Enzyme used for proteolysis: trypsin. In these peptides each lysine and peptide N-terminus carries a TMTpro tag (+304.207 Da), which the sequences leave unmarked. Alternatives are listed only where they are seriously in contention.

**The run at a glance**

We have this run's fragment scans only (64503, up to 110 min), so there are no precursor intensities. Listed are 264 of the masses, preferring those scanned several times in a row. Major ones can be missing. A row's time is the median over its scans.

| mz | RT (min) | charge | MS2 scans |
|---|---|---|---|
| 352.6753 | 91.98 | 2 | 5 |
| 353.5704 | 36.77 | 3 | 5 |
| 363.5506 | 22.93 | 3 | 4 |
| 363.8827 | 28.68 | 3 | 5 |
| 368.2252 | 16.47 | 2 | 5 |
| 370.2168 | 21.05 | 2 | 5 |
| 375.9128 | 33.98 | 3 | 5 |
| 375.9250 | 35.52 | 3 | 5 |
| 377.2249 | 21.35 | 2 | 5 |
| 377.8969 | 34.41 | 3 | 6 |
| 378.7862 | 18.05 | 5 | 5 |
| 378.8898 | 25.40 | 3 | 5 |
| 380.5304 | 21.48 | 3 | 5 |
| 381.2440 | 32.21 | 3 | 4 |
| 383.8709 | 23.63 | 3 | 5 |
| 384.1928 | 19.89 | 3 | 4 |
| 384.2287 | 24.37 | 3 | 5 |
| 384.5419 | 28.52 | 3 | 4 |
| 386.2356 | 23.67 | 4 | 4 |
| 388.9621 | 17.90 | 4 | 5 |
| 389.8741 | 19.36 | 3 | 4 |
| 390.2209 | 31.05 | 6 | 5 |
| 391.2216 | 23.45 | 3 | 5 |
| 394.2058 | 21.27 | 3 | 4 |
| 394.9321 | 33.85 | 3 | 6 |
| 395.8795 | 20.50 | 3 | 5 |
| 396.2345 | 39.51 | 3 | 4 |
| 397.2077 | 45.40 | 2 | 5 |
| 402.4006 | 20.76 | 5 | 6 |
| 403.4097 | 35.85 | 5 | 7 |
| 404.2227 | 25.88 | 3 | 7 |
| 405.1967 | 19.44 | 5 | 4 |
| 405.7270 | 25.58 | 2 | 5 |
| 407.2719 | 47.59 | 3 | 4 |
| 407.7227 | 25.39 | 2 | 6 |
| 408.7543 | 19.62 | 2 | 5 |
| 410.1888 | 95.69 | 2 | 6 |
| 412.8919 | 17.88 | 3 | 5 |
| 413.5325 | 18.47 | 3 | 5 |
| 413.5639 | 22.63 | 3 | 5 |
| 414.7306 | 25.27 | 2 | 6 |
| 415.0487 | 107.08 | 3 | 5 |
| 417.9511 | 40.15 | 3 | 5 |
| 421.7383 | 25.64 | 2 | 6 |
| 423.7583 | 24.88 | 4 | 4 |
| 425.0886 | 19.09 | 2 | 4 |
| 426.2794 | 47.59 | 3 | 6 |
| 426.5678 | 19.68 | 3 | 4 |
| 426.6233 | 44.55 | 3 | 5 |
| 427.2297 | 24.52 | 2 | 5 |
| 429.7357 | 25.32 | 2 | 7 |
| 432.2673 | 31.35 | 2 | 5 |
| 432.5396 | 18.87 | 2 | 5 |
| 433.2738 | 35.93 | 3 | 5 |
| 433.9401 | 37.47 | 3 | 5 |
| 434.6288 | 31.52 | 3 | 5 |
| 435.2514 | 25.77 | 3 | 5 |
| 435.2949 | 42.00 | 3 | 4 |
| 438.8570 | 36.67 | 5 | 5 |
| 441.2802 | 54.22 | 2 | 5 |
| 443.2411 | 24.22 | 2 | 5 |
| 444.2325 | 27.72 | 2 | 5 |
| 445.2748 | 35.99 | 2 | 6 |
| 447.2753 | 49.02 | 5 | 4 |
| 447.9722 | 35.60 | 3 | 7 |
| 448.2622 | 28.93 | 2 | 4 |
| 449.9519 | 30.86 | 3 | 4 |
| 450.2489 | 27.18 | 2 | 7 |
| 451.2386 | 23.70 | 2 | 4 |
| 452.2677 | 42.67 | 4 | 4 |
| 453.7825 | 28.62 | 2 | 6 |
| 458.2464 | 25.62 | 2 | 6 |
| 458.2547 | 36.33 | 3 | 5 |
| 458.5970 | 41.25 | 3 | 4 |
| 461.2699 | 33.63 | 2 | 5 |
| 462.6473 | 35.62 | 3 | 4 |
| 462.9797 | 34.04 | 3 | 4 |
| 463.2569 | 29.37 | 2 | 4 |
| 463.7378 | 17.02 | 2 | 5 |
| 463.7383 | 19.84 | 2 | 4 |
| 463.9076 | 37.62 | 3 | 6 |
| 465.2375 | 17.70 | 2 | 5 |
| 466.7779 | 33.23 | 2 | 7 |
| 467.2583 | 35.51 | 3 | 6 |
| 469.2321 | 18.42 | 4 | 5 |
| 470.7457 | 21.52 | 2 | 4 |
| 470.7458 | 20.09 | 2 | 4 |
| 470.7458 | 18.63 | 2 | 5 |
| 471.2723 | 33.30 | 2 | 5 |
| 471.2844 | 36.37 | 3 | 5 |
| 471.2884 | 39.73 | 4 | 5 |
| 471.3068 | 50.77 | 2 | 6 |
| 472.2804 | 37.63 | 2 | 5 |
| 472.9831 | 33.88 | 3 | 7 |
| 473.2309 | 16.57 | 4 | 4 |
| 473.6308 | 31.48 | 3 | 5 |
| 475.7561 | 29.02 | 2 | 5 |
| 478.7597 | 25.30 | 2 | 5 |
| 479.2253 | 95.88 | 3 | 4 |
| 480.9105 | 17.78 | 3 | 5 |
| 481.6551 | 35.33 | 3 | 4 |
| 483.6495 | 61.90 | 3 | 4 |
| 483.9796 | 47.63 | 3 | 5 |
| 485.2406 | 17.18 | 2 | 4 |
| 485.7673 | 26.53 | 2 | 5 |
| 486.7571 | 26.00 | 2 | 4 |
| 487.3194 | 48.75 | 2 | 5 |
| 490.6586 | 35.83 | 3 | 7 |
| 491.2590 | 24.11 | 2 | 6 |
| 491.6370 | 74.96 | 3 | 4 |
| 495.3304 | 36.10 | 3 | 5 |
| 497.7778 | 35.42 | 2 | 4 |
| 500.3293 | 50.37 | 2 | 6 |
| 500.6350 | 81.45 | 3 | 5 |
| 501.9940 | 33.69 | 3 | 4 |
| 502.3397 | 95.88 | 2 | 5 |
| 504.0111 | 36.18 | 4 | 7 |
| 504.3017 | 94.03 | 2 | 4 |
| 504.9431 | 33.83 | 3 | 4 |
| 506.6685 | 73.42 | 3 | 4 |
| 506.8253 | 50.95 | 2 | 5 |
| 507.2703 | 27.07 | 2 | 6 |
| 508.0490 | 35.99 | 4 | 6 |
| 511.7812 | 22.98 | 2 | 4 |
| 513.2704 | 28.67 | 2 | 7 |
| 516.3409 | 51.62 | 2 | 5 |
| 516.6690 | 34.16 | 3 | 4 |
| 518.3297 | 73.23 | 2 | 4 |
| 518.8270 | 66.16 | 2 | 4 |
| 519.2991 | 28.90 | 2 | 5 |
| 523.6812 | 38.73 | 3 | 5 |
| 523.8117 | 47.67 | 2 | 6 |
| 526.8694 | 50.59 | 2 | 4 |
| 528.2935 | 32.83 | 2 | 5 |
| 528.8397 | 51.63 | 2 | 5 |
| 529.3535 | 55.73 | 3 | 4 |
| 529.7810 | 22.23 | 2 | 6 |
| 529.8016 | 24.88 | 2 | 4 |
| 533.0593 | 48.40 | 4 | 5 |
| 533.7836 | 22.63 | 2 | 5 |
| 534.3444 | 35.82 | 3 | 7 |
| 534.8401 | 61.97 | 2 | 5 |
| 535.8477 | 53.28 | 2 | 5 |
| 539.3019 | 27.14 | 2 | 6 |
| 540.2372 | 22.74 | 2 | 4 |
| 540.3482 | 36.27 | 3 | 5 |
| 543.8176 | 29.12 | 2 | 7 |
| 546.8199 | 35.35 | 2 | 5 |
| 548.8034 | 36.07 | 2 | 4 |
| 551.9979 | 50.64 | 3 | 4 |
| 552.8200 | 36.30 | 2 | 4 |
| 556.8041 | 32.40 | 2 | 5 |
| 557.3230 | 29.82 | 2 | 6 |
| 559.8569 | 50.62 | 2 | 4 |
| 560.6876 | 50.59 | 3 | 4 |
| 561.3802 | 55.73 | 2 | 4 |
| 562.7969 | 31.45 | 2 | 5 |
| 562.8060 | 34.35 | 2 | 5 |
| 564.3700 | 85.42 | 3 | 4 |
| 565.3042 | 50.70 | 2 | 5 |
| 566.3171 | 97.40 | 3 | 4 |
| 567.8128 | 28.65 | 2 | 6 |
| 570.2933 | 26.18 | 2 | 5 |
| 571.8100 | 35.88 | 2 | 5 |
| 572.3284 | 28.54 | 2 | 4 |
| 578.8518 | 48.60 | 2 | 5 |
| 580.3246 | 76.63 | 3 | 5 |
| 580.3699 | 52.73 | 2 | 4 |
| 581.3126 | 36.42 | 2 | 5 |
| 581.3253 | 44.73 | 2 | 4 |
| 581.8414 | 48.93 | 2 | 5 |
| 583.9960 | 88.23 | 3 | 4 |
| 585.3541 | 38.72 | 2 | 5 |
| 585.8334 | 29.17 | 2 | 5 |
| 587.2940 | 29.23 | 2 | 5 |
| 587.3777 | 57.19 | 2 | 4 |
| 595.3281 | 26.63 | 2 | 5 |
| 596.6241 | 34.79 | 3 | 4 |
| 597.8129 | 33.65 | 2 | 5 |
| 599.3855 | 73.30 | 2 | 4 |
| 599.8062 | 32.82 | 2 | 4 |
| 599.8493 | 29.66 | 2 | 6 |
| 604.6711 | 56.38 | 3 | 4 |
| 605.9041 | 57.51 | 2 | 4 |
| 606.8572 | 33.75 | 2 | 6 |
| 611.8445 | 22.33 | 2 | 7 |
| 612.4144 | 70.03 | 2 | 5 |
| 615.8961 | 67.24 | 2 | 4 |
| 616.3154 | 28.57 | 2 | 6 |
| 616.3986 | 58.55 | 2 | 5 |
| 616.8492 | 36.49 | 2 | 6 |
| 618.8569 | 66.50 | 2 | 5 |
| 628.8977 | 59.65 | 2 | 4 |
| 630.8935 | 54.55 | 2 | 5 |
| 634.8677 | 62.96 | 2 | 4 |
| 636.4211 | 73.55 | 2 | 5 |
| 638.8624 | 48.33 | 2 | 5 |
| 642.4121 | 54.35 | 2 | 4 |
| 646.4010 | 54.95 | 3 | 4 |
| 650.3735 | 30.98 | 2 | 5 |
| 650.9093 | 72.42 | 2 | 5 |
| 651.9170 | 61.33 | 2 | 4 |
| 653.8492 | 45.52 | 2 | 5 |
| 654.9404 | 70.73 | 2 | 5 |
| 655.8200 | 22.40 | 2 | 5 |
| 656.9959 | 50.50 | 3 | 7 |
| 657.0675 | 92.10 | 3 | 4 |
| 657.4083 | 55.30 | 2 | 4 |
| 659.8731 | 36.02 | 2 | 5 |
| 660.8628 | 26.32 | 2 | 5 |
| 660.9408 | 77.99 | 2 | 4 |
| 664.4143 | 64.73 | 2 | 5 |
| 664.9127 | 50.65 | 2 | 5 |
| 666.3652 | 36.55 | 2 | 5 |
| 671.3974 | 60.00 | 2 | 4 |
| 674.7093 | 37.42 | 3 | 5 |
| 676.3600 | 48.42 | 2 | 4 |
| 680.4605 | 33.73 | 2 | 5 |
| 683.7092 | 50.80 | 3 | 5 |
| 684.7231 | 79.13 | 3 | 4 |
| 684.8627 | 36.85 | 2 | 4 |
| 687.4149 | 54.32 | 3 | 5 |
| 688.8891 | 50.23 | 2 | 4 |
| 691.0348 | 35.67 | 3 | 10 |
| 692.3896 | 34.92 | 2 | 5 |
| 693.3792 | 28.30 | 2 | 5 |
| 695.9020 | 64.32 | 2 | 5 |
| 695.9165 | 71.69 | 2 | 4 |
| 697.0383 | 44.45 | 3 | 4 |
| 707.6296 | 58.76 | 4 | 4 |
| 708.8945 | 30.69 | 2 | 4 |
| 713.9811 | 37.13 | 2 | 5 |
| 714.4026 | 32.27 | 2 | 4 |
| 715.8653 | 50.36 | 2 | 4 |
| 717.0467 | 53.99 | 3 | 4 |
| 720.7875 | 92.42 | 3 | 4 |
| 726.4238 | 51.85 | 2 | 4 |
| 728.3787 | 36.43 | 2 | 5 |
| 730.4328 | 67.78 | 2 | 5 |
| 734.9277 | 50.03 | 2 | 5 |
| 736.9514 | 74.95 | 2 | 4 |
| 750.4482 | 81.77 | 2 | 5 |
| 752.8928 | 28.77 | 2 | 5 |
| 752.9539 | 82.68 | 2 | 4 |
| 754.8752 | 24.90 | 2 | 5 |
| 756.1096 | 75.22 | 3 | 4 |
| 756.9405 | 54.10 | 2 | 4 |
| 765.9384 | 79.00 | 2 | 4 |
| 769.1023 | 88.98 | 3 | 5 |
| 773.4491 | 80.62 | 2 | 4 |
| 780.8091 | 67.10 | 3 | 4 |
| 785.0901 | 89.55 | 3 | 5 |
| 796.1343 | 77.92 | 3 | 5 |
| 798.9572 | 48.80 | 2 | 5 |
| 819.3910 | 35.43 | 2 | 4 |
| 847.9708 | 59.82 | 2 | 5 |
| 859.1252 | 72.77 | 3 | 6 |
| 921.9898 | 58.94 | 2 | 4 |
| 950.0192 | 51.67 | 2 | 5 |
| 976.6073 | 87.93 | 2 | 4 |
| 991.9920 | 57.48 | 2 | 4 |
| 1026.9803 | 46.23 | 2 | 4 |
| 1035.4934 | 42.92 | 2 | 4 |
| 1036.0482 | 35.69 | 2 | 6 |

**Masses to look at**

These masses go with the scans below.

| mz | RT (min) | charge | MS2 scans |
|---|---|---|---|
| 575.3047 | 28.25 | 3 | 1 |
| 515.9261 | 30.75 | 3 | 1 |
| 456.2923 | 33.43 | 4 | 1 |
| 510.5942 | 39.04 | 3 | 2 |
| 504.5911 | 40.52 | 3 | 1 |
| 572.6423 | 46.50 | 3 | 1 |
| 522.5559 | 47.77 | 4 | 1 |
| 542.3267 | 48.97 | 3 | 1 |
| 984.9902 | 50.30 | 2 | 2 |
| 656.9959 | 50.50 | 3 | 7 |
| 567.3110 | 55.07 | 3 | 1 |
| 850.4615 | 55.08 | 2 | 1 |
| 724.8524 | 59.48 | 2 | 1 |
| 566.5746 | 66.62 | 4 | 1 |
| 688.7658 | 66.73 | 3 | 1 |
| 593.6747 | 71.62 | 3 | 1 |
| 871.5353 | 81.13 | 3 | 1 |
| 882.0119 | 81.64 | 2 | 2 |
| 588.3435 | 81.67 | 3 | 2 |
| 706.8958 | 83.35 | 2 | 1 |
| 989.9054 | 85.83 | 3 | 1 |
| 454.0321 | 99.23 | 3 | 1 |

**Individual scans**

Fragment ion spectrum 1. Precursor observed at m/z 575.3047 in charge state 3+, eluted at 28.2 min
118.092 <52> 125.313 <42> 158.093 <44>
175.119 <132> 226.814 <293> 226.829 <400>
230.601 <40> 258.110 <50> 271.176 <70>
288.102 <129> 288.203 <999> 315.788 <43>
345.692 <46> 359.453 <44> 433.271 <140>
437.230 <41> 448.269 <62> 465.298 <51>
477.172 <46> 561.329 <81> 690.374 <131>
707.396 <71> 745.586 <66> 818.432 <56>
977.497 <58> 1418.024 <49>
Ranking: no peptide assigned

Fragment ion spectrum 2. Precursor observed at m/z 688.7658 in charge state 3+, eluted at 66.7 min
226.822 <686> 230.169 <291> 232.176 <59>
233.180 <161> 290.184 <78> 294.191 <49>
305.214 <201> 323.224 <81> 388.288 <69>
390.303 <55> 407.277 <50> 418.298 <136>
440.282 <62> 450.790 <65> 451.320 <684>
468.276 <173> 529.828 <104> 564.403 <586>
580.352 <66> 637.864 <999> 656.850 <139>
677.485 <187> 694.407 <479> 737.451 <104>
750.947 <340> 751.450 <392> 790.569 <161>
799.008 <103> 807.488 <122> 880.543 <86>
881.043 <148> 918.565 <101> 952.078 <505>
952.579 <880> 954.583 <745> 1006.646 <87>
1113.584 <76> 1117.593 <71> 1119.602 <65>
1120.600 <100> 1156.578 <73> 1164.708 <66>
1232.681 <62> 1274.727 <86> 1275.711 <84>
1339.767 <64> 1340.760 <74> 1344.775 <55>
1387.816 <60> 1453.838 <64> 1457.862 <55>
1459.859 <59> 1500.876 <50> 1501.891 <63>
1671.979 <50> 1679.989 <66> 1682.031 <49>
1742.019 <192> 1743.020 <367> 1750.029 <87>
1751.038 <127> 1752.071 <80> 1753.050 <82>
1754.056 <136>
Ranking:
1) YKGTTDLIIK (prob. 0.99)
Peak labels: {"451.320": "y1 +K", "564.403": "y2 +I", "677.485": "y3 +I", "790.569": "y4 +L", "1006.646": "y6 +TD", "1164.708": "y8 +GT", "799.008": "y9(2+) +K", "468.276": "b1 +Y", "450.790": "b2(2+) +K", "529.828": "b4(2+) +GT", "580.352": "b5(2+) +T", "1274.727": "b6 +D", "637.864": "b6(2+)", "1387.816": "b7 +L", "694.407": "b7(2+)", "1500.876": "b8 +I", "750.947": "b8(2+)", "807.488": "b9(2+) +I", "440.282": "a1", "305.214": "tag ion", "751.450": "b8(2+) M+1", "1501.891": "b8 M+1"}

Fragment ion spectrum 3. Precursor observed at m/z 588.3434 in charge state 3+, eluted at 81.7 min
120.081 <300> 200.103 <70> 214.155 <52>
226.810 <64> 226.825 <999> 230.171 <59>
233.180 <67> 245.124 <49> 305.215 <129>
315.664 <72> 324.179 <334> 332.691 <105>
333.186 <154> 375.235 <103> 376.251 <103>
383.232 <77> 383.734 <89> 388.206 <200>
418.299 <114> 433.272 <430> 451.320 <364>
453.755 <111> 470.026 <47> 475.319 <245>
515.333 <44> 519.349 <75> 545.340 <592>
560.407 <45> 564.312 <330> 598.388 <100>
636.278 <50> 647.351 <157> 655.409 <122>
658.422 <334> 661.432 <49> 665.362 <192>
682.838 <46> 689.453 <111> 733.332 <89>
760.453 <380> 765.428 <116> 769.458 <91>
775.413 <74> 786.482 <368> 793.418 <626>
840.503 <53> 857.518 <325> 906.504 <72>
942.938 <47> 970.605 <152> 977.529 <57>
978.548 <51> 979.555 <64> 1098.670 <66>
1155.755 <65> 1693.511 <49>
Ranking:
1) QMTQLAQLGLLSR (prob. 0.99)
Peak labels: {"375.235": "y3 +LSR", "545.340": "y5 +GL", "658.422": "y6 +L", "786.482": "y7 +Q", "857.518": "y8 +A", "970.605": "y9 +L", "1098.670": "y10 +Q", "433.272": "b1 +Q", "564.312": "b2 +M", "665.362": "b3 +T", "793.418": "b4 +Q", "906.504": "b5 +L", "245.124": "y2-NH3", "769.458": "y7-NH3", "647.351": "b3-H2O", "775.413": "b4-H2O", "765.428": "a4", "200.103": "internal-AQ", "305.215": "tag ion"}

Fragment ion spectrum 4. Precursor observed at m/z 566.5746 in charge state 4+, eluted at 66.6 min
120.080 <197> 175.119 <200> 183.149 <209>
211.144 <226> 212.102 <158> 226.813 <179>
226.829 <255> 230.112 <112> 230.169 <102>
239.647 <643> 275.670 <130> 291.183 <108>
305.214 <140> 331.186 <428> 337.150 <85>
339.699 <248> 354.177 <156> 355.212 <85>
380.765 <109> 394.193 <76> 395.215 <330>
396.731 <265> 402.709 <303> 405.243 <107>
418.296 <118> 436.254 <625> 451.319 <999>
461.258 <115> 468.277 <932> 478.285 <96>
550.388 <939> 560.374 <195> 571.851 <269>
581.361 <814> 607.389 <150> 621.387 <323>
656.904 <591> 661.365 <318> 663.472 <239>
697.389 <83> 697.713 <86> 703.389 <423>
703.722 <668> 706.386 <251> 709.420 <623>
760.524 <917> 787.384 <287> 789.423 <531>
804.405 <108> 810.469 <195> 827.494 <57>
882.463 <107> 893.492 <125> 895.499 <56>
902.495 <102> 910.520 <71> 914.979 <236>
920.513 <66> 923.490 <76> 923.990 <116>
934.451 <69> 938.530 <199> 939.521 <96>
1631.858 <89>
Ranking:
1) LAALRQQGVAFPNDFRR (prob. 0.99)
Peak labels: {"175.119": "y1 +R", "478.285": "y3 +FR", "239.647": "y3(2+)", "354.177": "y5(2+) +ND", "804.405": "y6 +P", "402.709": "y6(2+)", "923.490": "y16(2+)", "418.296": "b1 +L", "560.374": "b3 +AA", "571.851": "b8(2+)", "621.387": "b9(2+) +V", "656.904": "b10(2+) +A", "893.492": "b14(2+)", "461.258": "y3-NH3", "787.384": "y6-NH3", "394.193": "y6-NH3(2+)", "934.451": "y7-NH3", "914.979": "y16-NH3(2+)", "120.080": "Imm-F", "305.214": "tag ion", "923.990": "y16(2+) M+1"}
Likely also present: YLQTQPLVK/3 at m/z 566.69, with y1 451.319, y2 550.388, b2 581.361, y3 663.472, b3 709.420, y4 760.524, b4 810.469, b5 938.530

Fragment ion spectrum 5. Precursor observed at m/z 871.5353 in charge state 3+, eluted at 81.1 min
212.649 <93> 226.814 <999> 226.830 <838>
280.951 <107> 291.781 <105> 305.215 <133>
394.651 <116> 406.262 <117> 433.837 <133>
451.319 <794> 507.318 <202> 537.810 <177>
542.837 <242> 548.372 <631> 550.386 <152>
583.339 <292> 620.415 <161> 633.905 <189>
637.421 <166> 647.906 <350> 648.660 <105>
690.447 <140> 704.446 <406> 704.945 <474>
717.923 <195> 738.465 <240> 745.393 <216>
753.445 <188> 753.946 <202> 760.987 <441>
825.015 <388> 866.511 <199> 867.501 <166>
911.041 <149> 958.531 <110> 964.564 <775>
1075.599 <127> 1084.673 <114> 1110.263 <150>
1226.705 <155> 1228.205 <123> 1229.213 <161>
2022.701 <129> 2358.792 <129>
Ranking:
1) EFKAPLLLQPETSVK (prob. 0.99)
Peak labels: {"451.319": "y1 +K", "550.386": "y2 +V", "637.421": "y3 +S", "738.465": "y4 +T", "867.501": "y5 +E", "964.564": "y6 +P", "507.318": "b3(2+) +EFK", "1084.673": "b4 +A", "542.837": "b4(2+)", "647.906": "b6(2+) +PL", "704.446": "b7(2+) +L", "760.987": "b8(2+) +L", "825.015": "b9(2+) +Q", "1075.599": "y7-NH3", "537.810": "y7-H2O(2+)", "406.262": "a1", "305.215": "tag ion", "704.945": "b7(2+) M+1"}

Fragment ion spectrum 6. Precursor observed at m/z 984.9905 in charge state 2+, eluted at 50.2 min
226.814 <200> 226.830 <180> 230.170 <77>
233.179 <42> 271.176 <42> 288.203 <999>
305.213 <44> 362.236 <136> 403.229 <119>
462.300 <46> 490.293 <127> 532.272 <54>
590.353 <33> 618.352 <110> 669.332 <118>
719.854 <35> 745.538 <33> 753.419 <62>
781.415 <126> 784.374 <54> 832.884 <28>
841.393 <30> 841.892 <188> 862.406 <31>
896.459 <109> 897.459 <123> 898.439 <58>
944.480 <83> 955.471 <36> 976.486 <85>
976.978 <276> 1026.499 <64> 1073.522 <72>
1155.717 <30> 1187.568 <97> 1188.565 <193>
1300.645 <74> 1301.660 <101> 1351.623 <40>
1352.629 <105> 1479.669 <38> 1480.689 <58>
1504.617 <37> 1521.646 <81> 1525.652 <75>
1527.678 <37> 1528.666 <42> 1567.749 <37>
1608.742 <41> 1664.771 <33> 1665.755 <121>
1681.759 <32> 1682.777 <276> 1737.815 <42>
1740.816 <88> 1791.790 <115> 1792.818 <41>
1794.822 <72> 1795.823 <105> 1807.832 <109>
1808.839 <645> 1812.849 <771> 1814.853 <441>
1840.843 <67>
Ranking:
1) GQQYYENLHEDIR (prob. 0.99)
Peak labels: {"288.203": "y2 +IR", "403.229": "y3 +D", "532.272": "y4 +E", "669.332": "y5 +H", "896.459": "y7 +NL", "1188.565": "y9 +YE", "1351.623": "y10 +Y", "362.236": "b1 +G", "490.293": "b2 +Q", "618.352": "b3 +Q", "781.415": "b4 +Y", "944.480": "b5 +Y", "1073.522": "b6 +E", "1187.568": "b7 +N", "1300.645": "b8 +L", "841.393": "b11(2+) +HED", "271.176": "y2-NH3", "832.884": "b11-NH3(2+)", "462.300": "a2", "590.353": "a3", "753.419": "a4", "976.486": "p-NH3(2+)", "305.213": "tag ion", "897.459": "y7 M+1"}

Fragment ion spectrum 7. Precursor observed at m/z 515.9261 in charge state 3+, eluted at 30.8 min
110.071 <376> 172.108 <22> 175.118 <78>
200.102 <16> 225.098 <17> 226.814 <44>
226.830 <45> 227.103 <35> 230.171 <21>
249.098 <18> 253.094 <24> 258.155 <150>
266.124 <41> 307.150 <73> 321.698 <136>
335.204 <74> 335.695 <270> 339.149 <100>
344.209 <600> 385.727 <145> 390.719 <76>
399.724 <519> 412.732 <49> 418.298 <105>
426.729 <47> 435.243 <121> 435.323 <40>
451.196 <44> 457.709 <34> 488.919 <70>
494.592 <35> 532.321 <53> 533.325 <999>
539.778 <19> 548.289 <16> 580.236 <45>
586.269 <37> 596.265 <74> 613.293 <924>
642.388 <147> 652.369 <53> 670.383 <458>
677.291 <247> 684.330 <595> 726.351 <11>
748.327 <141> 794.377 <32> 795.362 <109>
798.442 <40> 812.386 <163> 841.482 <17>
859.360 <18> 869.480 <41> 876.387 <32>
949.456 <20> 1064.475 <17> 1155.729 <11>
Ranking:
1) LDHQAPEEM(+15.99)R (prob. 0.99)
Peak labels: {"175.118": "y1 +R", "451.196": "y3 +EM(+15.99)", "580.236": "y4 +E", "677.291": "y5 +P", "339.149": "y5(2+)", "748.327": "y6 +A", "876.387": "y7 +Q", "418.298": "b1 +L", "533.325": "b2 +D", "670.383": "b3 +H", "335.695": "b3(2+)", "798.442": "b4 +Q", "399.724": "b4(2+)", "869.480": "b5 +A", "435.243": "b5(2+)", "548.289": "b7(2+) +PE", "258.155": "y2-CH4SO", "613.293": "y5-CH4SO", "307.150": "y5-CH4SO(2+)", "684.330": "y6-CH4SO", "812.386": "y7-CH4SO", "859.360": "y7-NH3", "1064.475": "y9-CH4SO", "652.369": "b3-H2O", "390.719": "b4-H2O(2+)", "426.729": "b5-NH3(2+)", "539.778": "b7-NH3(2+)", "642.388": "a3", "841.482": "a5", "494.592": "p-CH4SO(3+)", "172.108": "internal-QA-CO", "200.102": "internal-QA", "225.098": "internal-DH-CO", "227.103": "internal-PE", "253.094": "internal-DH", "266.124": "internal-HQ", "110.071": "Imm-H"}

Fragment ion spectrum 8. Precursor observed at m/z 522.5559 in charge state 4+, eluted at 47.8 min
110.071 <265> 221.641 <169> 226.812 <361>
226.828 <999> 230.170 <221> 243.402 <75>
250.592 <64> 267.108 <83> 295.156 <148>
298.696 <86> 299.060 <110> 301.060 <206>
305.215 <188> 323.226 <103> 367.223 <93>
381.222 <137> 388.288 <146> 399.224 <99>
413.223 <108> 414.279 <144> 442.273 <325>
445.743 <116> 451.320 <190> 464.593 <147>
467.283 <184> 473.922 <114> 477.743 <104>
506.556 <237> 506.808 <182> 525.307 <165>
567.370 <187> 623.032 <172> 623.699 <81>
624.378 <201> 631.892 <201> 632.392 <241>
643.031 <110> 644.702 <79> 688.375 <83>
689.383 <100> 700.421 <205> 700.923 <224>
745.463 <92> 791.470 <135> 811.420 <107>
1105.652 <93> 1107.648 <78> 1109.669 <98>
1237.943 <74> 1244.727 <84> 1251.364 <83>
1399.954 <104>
Ranking:
1) HM(+15.99)VHELVSNLRK (prob. 0.99)
Peak labels: {"451.320": "y1 +K", "567.370": "y7(2+)", "631.892": "y8(2+) +E", "700.421": "y9(2+) +H", "467.283": "y9(3+)", "442.273": "b1 +H", "221.641": "b1(2+)", "295.156": "b2(2+) +M(+15.99)", "688.375": "b3 +V", "413.223": "b4(2+) +H", "477.743": "b5(2+) +E", "525.307": "b2-CH4SO", "624.378": "b3-CH4SO", "414.279": "a1", "506.556": "p-CH4SO(4+)", "110.071": "Imm-H", "305.215": "tag ion", "506.808": "p-CH4SO(4+) M+1", "632.392": "y8(2+) M+1", "700.923": "y9(2+) M+1"}

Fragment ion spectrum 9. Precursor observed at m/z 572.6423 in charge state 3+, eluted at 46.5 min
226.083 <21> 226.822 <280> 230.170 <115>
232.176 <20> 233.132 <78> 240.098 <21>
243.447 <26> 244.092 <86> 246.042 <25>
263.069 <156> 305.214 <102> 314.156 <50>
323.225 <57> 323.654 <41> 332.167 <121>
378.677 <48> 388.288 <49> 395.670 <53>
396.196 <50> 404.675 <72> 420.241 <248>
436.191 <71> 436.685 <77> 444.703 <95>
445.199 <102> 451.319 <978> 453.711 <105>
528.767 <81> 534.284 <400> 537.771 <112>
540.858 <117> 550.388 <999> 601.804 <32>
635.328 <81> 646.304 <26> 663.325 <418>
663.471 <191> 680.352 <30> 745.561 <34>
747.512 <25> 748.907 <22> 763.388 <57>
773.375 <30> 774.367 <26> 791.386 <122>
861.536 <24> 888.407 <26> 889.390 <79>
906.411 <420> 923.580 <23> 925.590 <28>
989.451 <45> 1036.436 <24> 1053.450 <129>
Ranking:
1) DNEQDM(+15.99)IVK (prob. 0.99)
Peak labels: {"451.319": "y1 +K", "550.388": "y2 +V", "663.471": "y3 +I", "420.241": "b1 +D", "534.284": "b2 +N", "663.325": "b3 +E", "791.386": "b4 +Q", "906.411": "b5 +D", "1053.450": "b6 +M(+15.99)", "861.536": "y5-CH4SO", "646.304": "b3-NH3", "773.375": "b4-H2O", "888.407": "b5-H2O", "889.390": "b5-NH3", "989.451": "b6-CH4SO", "635.328": "a3", "763.388": "a4", "226.083": "internal-NE-H2O", "244.092": "internal-NE", "263.069": "internal-DM(+15.99)", "305.214": "tag ion"}

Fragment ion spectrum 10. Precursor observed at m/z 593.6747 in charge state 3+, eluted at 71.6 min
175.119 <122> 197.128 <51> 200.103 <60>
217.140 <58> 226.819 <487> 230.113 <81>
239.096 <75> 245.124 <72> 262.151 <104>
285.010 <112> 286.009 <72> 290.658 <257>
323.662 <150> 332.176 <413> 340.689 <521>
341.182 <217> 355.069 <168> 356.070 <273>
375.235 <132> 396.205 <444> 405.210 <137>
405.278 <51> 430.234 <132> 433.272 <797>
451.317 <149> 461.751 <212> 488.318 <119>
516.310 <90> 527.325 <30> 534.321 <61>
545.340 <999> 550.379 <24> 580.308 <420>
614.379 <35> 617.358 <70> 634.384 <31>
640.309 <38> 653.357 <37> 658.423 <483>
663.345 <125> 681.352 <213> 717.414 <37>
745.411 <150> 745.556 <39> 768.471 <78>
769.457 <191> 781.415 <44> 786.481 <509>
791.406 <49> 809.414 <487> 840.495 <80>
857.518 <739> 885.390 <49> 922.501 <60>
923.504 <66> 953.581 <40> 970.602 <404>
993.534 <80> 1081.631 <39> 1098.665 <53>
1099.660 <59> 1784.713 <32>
Against scan 3, this peptide measures about 15.99 Da heavier. Shared peaks include scan 3's b1, y3, y5, y6, y7, y8, y9 and y10. Moved by the same mass: scan 3's b2 to 580.308, b3 to 681.352, b4 to 809.414, b5 to 922.501.
Ranking:
1) QM(+15.99)TQLAQLGLLSR (prob. 0.99)
Peak labels: {"175.119": "y1 +R", "262.151": "y2 +S", "375.235": "y3 +L", "488.318": "y4 +L", "545.340": "y5 +G", "658.423": "y6 +L", "786.481": "y7 +Q", "857.518": "y8 +A", "970.602": "y9 +L", "1098.665": "y10 +Q", "433.272": "b1 +Q", "580.308": "b2 +M(+15.99)", "681.352": "b3 +T", "809.414": "b4 +Q", "922.501": "b5 +L", "993.534": "b6 +A", "245.124": "y2-NH3", "527.325": "y5-H2O", "768.471": "y7-H2O", "769.457": "y7-NH3", "840.495": "y8-NH3", "953.581": "y9-NH3", "1081.631": "y10-NH3", "516.310": "b2-CH4SO", "617.358": "b3-CH4SO", "663.345": "b3-H2O", "745.411": "b4-CH4SO", "791.406": "b4-H2O", "405.278": "a1", "653.357": "a3", "781.415": "a4", "200.103": "internal-AQ", "230.113": "internal-TQ", "923.504": "b5 M+1", "1099.660": "y10 M+1"}

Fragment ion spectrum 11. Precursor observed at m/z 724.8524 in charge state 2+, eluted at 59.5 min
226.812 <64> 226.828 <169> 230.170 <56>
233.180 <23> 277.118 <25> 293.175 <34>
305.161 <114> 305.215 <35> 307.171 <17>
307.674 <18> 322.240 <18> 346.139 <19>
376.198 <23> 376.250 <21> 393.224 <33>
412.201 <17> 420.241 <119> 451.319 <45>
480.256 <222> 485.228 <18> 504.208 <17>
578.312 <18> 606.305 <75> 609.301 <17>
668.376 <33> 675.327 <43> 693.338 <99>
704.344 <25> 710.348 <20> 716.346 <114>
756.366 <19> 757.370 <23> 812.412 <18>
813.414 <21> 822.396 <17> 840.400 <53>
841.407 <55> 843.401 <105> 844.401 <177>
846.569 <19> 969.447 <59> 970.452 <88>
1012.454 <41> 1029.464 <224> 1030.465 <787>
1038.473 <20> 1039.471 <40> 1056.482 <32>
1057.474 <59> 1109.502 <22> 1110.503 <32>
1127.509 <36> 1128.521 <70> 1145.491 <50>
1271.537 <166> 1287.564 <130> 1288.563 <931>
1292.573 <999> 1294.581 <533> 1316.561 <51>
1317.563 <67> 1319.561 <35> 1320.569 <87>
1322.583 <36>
Ranking:
1) DGESFESAFR (prob. 0.99)
Peak labels: {"393.224": "y3 +AFR", "480.256": "y4 +S", "609.301": "y5 +E", "756.366": "y6 +F", "843.401": "y7 +S", "1029.464": "y9 +GE", "420.241": "b1 +D", "606.305": "b3 +GE", "693.338": "b4 +S", "840.400": "b5 +F", "969.447": "b6 +E", "1056.482": "b7 +S", "1127.509": "b8 +A", "305.161": "y2-NH3", "376.198": "y3-NH3", "675.327": "b4-H2O", "822.396": "b5-H2O", "1038.473": "b7-H2O", "1109.502": "b8-H2O", "578.312": "a3", "812.412": "a5", "305.215": "tag ion", "841.407": "b5 M+1"}

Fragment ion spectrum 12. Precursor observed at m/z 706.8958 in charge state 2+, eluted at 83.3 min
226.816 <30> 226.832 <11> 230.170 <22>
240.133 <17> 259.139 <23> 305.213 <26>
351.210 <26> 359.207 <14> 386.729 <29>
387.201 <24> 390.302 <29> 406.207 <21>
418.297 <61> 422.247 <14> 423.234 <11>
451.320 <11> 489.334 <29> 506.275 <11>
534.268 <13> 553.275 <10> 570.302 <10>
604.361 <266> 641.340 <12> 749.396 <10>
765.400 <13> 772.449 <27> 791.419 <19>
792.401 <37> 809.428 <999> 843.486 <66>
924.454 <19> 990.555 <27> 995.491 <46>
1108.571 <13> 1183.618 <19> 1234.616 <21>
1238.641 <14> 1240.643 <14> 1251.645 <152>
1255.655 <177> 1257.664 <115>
Ranking:
1) LADPAAFFTR (prob. 0.99)
Peak labels: {"423.234": "y3 +FTR", "570.302": "y4 +F", "641.340": "y5 +A", "809.428": "y7 +PA", "924.454": "y8 +D", "995.491": "y9 +A", "418.297": "b1 +L", "489.334": "b2 +A", "604.361": "b3 +D", "772.449": "b5 +PA", "843.486": "b6 +A", "990.555": "b7 +F", "259.139": "y2-NH3", "406.207": "y3-NH3", "553.275": "y4-NH3", "791.419": "y7-H2O", "792.401": "y7-NH3", "390.302": "a1", "240.133": "internal-PAA", "387.201": "internal-PAAF", "534.268": "internal-PAAFF", "305.213": "tag ion"}

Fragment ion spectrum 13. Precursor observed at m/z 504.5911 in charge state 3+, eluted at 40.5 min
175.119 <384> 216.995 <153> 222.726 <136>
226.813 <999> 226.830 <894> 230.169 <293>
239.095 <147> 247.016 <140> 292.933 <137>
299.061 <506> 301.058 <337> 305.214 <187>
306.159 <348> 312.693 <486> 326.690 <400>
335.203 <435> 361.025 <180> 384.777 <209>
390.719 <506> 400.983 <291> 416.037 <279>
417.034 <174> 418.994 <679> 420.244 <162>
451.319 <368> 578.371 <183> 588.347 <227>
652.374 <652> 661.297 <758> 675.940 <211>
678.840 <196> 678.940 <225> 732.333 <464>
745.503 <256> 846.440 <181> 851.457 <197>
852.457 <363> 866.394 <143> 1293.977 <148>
Ranking:
1) LD(-18.01)HQAPEEMR (prob. 0.85)
Peak labels: {"175.119": "y1 +R", "306.159": "y2 +M", "661.297": "y5 +PEE", "732.333": "y6 +A", "652.374": "b3 +LD(-18.01)H", "326.690": "b3(2+)", "390.719": "b4(2+) +Q", "305.214": "tag ion"}

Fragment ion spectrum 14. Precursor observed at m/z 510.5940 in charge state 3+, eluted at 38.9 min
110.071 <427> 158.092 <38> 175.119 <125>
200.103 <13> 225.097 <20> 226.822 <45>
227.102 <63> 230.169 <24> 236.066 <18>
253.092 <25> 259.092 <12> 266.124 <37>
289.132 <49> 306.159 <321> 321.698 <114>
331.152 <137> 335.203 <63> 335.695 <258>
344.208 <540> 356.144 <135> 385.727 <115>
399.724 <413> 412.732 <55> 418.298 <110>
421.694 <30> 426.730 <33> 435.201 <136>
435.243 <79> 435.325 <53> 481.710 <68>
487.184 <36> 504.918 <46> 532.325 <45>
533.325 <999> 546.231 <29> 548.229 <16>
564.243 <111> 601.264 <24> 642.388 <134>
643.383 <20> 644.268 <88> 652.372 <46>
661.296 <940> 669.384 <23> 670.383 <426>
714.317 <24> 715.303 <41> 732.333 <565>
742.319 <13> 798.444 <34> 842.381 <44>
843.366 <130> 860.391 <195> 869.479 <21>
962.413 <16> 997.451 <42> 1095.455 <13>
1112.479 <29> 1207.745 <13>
Compared with scan 7, this peptide measures about 16.00 Da lighter. The peaks in common include that scan's b2, b3, b3(2+), b4, b4(2+), b5, b5(2+) and y1. Moved by the same mass, divided by the ion's charge: scan 7's y3 to 435.201, y4 to 564.243, y5 to 661.296, y5(2+) to 331.152, y6 to 732.333.
Ranking:
1) LDHQAPEEMR (prob. 0.99)
Peak labels: {"175.119": "y1 +R", "306.159": "y2 +M", "435.201": "y3 +E", "564.243": "y4 +E", "661.296": "y5 +P", "331.152": "y5(2+)", "732.333": "y6 +A", "860.391": "y7 +Q", "997.451": "y8 +H", "1112.479": "y9 +D", "418.298": "b1 +L", "533.325": "b2 +D", "670.383": "b3 +H", "335.695": "b3(2+)", "798.444": "b4 +Q", "399.724": "b4(2+)", "869.479": "b5 +A", "435.243": "b5(2+)", "158.092": "y1-NH3", "289.132": "y2-NH3", "546.231": "y4-H2O", "644.268": "y5-NH3", "714.317": "y6-H2O", "715.303": "y6-NH3", "842.381": "y7-H2O", "843.366": "y7-NH3", "421.694": "y7-H2O(2+)", "1095.455": "y9-NH3", "548.229": "y9-NH3(2+)", "652.372": "b3-H2O", "426.730": "b5-NH3(2+)", "642.388": "a3", "504.918": "p-NH3(3+)", "200.103": "internal-QA", "225.097": "internal-DH-CO", "227.102": "internal-PE", "253.092": "internal-DH", "259.092": "internal-EE", "266.124": "internal-HQ", "356.144": "internal-PEE", "487.184": "internal-PEEM", "110.071": "Imm-H"}

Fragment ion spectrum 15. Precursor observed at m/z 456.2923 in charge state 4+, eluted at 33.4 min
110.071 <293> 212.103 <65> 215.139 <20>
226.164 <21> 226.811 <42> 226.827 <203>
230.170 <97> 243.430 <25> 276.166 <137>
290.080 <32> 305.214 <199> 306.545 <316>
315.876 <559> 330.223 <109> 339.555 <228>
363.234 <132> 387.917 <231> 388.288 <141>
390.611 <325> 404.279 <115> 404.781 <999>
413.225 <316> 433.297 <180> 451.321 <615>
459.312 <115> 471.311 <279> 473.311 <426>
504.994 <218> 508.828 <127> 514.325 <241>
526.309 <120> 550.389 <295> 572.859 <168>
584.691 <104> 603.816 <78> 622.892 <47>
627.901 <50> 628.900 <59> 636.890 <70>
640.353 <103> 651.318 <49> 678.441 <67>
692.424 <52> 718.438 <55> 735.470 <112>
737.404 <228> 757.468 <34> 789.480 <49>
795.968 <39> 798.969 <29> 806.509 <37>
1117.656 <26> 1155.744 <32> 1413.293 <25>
Ranking:
1) AKHAAGQVK (prob. 0.99)
Peak labels: {"451.321": "y1 +K", "226.164": "y1(2+)", "550.389": "y2 +V", "678.441": "y3 +Q", "735.470": "y4 +G", "806.509": "y5 +A", "404.781": "b2(2+) +AK", "473.311": "b3(2+) +H", "315.876": "b3(3+)", "508.828": "b4(2+) +A", "339.555": "b4(3+)", "363.234": "b5(3+) +A", "572.859": "b6(2+) +G", "636.890": "b7(2+) +Q", "718.438": "y4-NH3", "789.480": "y5-NH3", "110.071": "Imm-H", "305.214": "tag ion"}

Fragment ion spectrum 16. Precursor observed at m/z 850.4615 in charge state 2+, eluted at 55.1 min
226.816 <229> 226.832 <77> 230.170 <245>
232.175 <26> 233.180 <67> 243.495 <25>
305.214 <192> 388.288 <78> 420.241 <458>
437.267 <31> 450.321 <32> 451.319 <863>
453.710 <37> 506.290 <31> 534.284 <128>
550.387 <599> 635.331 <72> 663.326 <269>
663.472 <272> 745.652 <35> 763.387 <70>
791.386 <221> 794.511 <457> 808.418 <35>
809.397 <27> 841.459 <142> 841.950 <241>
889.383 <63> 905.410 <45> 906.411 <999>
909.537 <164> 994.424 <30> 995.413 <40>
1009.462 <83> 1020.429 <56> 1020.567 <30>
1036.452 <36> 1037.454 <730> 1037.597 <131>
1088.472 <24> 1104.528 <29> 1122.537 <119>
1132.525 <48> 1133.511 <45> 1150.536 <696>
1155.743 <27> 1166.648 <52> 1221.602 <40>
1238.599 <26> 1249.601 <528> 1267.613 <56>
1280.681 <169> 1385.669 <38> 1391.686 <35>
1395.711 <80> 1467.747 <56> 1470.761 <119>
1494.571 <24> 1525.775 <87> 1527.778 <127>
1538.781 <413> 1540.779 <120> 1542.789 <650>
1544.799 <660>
Compared with scan 9, this peptide measures about 16.00 Da lighter. Recurring here: that scan's b1, b2, b3, b4, b5, y1, y2 and y3. Moved by the same mass: scan 9's b6 to 1037.454.
Ranking:
1) DNEQDMIVK (prob. 0.99)
Peak labels: {"451.319": "y1 +K", "550.387": "y2 +V", "663.472": "y3 +I", "794.511": "y4 +M", "909.537": "y5 +D", "1037.597": "y6 +Q", "1166.648": "y7 +E", "1280.681": "y8 +N", "420.241": "b1 +D", "534.284": "b2 +N", "663.326": "b3 +E", "791.386": "b4 +Q", "906.411": "b5 +D", "1037.454": "b6 +M", "1150.536": "b7 +I", "1249.601": "b8 +V", "1020.567": "y6-NH3", "889.383": "b5-NH3", "1020.429": "b6-NH3", "1132.525": "b7-H2O", "1133.511": "b7-NH3", "506.290": "a2", "635.331": "a3", "763.387": "a4", "1009.462": "a6", "1122.537": "a7", "1221.602": "a8", "841.459": "p-H2O(2+)", "841.950": "p-NH3(2+)", "305.214": "tag ion"}

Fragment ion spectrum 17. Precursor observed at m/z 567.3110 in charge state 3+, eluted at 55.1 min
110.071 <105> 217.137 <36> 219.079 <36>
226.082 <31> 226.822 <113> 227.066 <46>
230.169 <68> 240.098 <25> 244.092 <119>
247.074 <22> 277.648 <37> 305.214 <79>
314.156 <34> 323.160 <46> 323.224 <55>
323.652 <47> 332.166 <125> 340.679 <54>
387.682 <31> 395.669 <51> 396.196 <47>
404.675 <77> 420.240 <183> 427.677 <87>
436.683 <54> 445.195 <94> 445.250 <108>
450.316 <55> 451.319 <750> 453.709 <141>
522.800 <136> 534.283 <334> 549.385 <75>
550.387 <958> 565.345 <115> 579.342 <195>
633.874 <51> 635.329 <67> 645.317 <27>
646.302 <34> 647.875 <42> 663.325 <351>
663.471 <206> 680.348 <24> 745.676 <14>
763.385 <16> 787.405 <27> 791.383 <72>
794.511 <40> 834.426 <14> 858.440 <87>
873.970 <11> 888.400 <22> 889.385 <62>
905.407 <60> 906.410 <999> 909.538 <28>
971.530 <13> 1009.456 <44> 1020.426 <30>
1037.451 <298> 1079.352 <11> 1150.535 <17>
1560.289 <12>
The same neutral mass as scan 16, at another charge and at about the same time. Recurring here: scan 16's b5, b6, b7, y1, y2, y3, y4 and y5.
Ranking:
1) DNEQDMIVK (prob. 0.99)
Peak labels: {"451.319": "y1 +K", "550.387": "y2 +V", "663.471": "y3 +I", "794.511": "y4 +M", "909.538": "y5 +D", "420.240": "b1 +D", "534.283": "b2 +N", "663.325": "b3 +E", "791.383": "b4 +Q", "906.410": "b5 +D", "1037.451": "b6 +M", "1150.535": "b7 +I", "645.317": "b3-H2O", "646.302": "b3-NH3", "888.400": "b5-H2O", "889.385": "b5-NH3", "1020.426": "b6-NH3", "635.329": "a3", "763.385": "a4", "1009.456": "a6", "219.079": "internal-DM-CO", "226.082": "internal-NE-H2O", "244.092": "internal-NE", "247.074": "internal-DM", "305.214": "tag ion"}

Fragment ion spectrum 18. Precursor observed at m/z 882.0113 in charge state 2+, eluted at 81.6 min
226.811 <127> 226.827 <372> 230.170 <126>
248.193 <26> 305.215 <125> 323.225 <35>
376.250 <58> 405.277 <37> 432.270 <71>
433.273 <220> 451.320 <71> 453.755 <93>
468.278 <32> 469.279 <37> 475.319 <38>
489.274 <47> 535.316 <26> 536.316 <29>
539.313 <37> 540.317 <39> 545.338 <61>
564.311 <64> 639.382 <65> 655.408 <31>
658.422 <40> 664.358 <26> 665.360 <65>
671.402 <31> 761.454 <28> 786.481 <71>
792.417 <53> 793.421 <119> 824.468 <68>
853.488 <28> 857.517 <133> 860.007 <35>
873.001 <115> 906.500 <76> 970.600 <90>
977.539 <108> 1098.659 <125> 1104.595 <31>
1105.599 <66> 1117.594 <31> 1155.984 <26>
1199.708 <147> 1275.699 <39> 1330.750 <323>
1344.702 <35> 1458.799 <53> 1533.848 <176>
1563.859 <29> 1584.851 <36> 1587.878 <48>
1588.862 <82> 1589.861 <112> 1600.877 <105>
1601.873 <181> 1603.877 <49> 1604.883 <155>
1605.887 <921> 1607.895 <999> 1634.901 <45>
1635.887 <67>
Same neutral mass as scan 3, at another charge and at about the same time. Recurring here: that scan's b4, b5, y5, y6, y7, y8, y9 and y10.
Ranking:
1) QMTQLAQLGLLSR (prob. 0.99)
Peak labels: {"545.338": "y5", "658.422": "y6 +L", "786.481": "y7 +Q", "857.517": "y8 +A", "970.600": "y9 +L", "1098.659": "y10 +Q", "1199.708": "y11 +T", "1330.750": "y12 +M", "433.273": "b1 +Q", "564.311": "b2 +M", "665.360": "b3 +T", "793.421": "b4 +Q", "906.500": "b5 +L", "977.539": "b6 +A", "1105.599": "b7 +Q", "1275.699": "b9 +LG", "405.277": "a1", "536.316": "a2", "873.001": "p-H2O(2+)", "305.215": "tag ion"}

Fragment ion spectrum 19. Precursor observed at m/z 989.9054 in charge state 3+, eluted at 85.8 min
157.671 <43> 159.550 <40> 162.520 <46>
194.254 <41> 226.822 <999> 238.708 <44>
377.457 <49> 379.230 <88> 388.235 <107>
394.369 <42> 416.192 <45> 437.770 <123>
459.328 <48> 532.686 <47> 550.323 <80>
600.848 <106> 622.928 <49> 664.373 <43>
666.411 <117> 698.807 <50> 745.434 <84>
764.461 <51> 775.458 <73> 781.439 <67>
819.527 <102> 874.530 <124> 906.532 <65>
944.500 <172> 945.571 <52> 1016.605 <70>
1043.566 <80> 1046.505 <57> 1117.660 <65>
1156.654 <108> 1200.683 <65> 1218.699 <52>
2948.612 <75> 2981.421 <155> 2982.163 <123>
Ranking:
1) IQGTAVAATTPLVGQVLVYDNTK (prob. 0.99)
Peak labels: {"666.411": "y3 +NTK", "781.439": "y4 +D", "944.500": "y5 +Y", "1043.566": "y6 +V", "1156.654": "y7 +L", "775.458": "b5", "874.530": "b6 +V", "945.571": "b7 +A", "1016.605": "b8 +A", "1117.660": "b9 +T", "1218.699": "b10 +T", "1200.683": "b10-H2O"}

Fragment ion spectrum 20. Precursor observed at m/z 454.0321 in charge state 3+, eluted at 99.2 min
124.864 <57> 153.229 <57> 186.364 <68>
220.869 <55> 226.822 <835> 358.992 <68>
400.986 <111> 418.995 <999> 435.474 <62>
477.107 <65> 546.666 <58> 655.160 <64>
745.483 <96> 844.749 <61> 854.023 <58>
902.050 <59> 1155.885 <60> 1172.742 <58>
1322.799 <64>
Ranking: no peptide assigned

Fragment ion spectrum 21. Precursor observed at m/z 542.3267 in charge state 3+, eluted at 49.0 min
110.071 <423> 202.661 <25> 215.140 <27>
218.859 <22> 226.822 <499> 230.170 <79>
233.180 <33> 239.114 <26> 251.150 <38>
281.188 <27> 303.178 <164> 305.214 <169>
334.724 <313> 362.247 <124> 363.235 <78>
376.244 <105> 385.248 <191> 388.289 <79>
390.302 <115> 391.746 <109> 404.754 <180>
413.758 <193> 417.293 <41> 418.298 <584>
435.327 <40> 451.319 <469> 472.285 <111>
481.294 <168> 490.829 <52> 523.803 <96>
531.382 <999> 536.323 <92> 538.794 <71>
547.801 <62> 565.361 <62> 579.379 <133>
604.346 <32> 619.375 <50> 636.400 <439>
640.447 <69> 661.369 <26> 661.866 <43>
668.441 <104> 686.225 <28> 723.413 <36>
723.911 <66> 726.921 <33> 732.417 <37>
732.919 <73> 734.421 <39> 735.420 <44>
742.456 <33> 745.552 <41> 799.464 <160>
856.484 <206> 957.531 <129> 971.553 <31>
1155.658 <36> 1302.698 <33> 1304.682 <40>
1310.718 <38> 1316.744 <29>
Ranking:
1) IIHTGYGQK (prob. 0.99)
Peak labels: {"451.319": "y1 +K", "579.379": "y2 +Q", "636.400": "y3 +G", "799.464": "y4 +Y", "856.484": "y5 +G", "957.531": "y6 +T", "547.801": "y7(2+) +H", "604.346": "y8(2+) +I", "418.298": "b1 +I", "531.382": "b2 +I", "668.441": "b3 +H", "334.724": "b3(2+)", "385.248": "b4(2+) +T", "413.758": "b5(2+) +G", "523.803": "b7(2+) +YG", "619.375": "y3-NH3", "538.794": "y7-H2O(2+)", "376.244": "b4-H2O(2+)", "404.754": "b5-H2O(2+)", "390.302": "a1", "640.447": "a3", "536.323": "p-H2O(3+)", "239.114": "internal-HT", "251.150": "internal-IH", "110.071": "Imm-H", "305.214": "tag ion"}

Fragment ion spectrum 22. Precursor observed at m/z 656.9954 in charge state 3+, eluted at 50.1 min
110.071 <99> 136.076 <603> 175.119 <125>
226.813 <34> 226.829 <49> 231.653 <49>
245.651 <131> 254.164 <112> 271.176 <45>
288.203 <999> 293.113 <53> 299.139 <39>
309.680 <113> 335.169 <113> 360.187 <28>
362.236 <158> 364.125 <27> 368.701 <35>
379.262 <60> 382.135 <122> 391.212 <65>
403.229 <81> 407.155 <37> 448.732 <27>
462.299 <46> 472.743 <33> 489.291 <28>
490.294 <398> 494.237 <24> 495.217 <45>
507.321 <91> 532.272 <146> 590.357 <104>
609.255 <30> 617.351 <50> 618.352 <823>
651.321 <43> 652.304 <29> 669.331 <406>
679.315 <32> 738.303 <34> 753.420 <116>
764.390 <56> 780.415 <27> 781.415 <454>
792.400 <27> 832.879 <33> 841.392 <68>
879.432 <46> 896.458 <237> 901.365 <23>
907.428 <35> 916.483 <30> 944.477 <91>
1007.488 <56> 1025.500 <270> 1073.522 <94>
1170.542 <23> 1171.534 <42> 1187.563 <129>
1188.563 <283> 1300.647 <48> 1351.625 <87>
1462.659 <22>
The same neutral mass as scan 6, in a different charge state and at about the same time. Recurring here: scan 6's b11(2+), y2, y3, y4, y5, y7, y9 and y10.
Ranking:
1) GQQYYENLHEDIR (prob. 0.99)
Peak labels: {"175.119": "y1 +R", "288.203": "y2 +I", "403.229": "y3 +D", "532.272": "y4 +E", "669.331": "y5 +H", "335.169": "y5(2+)", "896.458": "y7 +NL", "448.732": "y7(2+)", "1025.500": "y8 +E", "1188.563": "y9 +Y", "1351.625": "y10 +Y", "362.236": "b1 +G", "490.294": "b2 +Q", "618.352": "b3 +Q", "781.415": "b4 +Y", "944.477": "b5 +Y", "1073.522": "b6 +E", "1187.563": "b7 +N", "1300.647": "b8 +L", "841.392": "b11(2+) +HED", "271.176": "y2-NH3", "652.304": "y5-NH3", "879.432": "y7-NH3", "1007.488": "y8-H2O", "1171.534": "y9-NH3", "1462.659": "y11-NH3", "764.390": "b4-NH3", "1170.542": "b7-NH3", "832.879": "b11-NH3(2+)", "462.299": "a2", "590.357": "a3", "753.420": "a4", "916.483": "a5", "651.321": "p-NH3(3+)", "293.113": "internal-YE", "364.125": "internal-HED-H2O", "382.135": "internal-HED", "407.155": "internal-YEN", "494.237": "internal-ENLH", "495.217": "internal-LHED", "110.071": "Imm-H", "136.076": "Imm-Y"}

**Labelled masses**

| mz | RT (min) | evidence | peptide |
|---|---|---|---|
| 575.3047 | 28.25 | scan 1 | no label |
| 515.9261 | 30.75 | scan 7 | LDHQAPEEM(+15.99)R |
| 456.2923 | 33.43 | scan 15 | AKHAAGQVK |
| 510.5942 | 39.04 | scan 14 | LDHQAPEEMR |
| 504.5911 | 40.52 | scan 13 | LD(-18.01)HQAPEEMR |
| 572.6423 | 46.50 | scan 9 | DNEQDM(+15.99)IVK |
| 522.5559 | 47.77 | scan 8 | HM(+15.99)VHELVSNLRK |
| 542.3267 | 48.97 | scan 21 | IIHTGYGQK |
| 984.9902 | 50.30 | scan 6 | GQQYYENLHEDIR |
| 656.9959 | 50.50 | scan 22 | GQQYYENLHEDIR |
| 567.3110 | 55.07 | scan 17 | DNEQDMIVK |
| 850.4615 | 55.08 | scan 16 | DNEQDMIVK |
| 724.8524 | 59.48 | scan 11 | DGESFESAFR |
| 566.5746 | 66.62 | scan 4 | LAALRQQGVAFPNDFRR |
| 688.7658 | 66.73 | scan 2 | YKGTTDLIIK |
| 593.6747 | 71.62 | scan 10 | QM(+15.99)TQLAQLGLLSR |
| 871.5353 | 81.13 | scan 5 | EFKAPLLLQPETSVK |
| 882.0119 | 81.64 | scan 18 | QMTQLAQLGLLSR |
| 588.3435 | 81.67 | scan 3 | QMTQLAQLGLLSR |
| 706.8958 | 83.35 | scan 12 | LADPAAFFTR |
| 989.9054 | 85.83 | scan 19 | IQGTAVAATTPLVGQVLVYDNTK |
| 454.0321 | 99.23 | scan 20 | no label |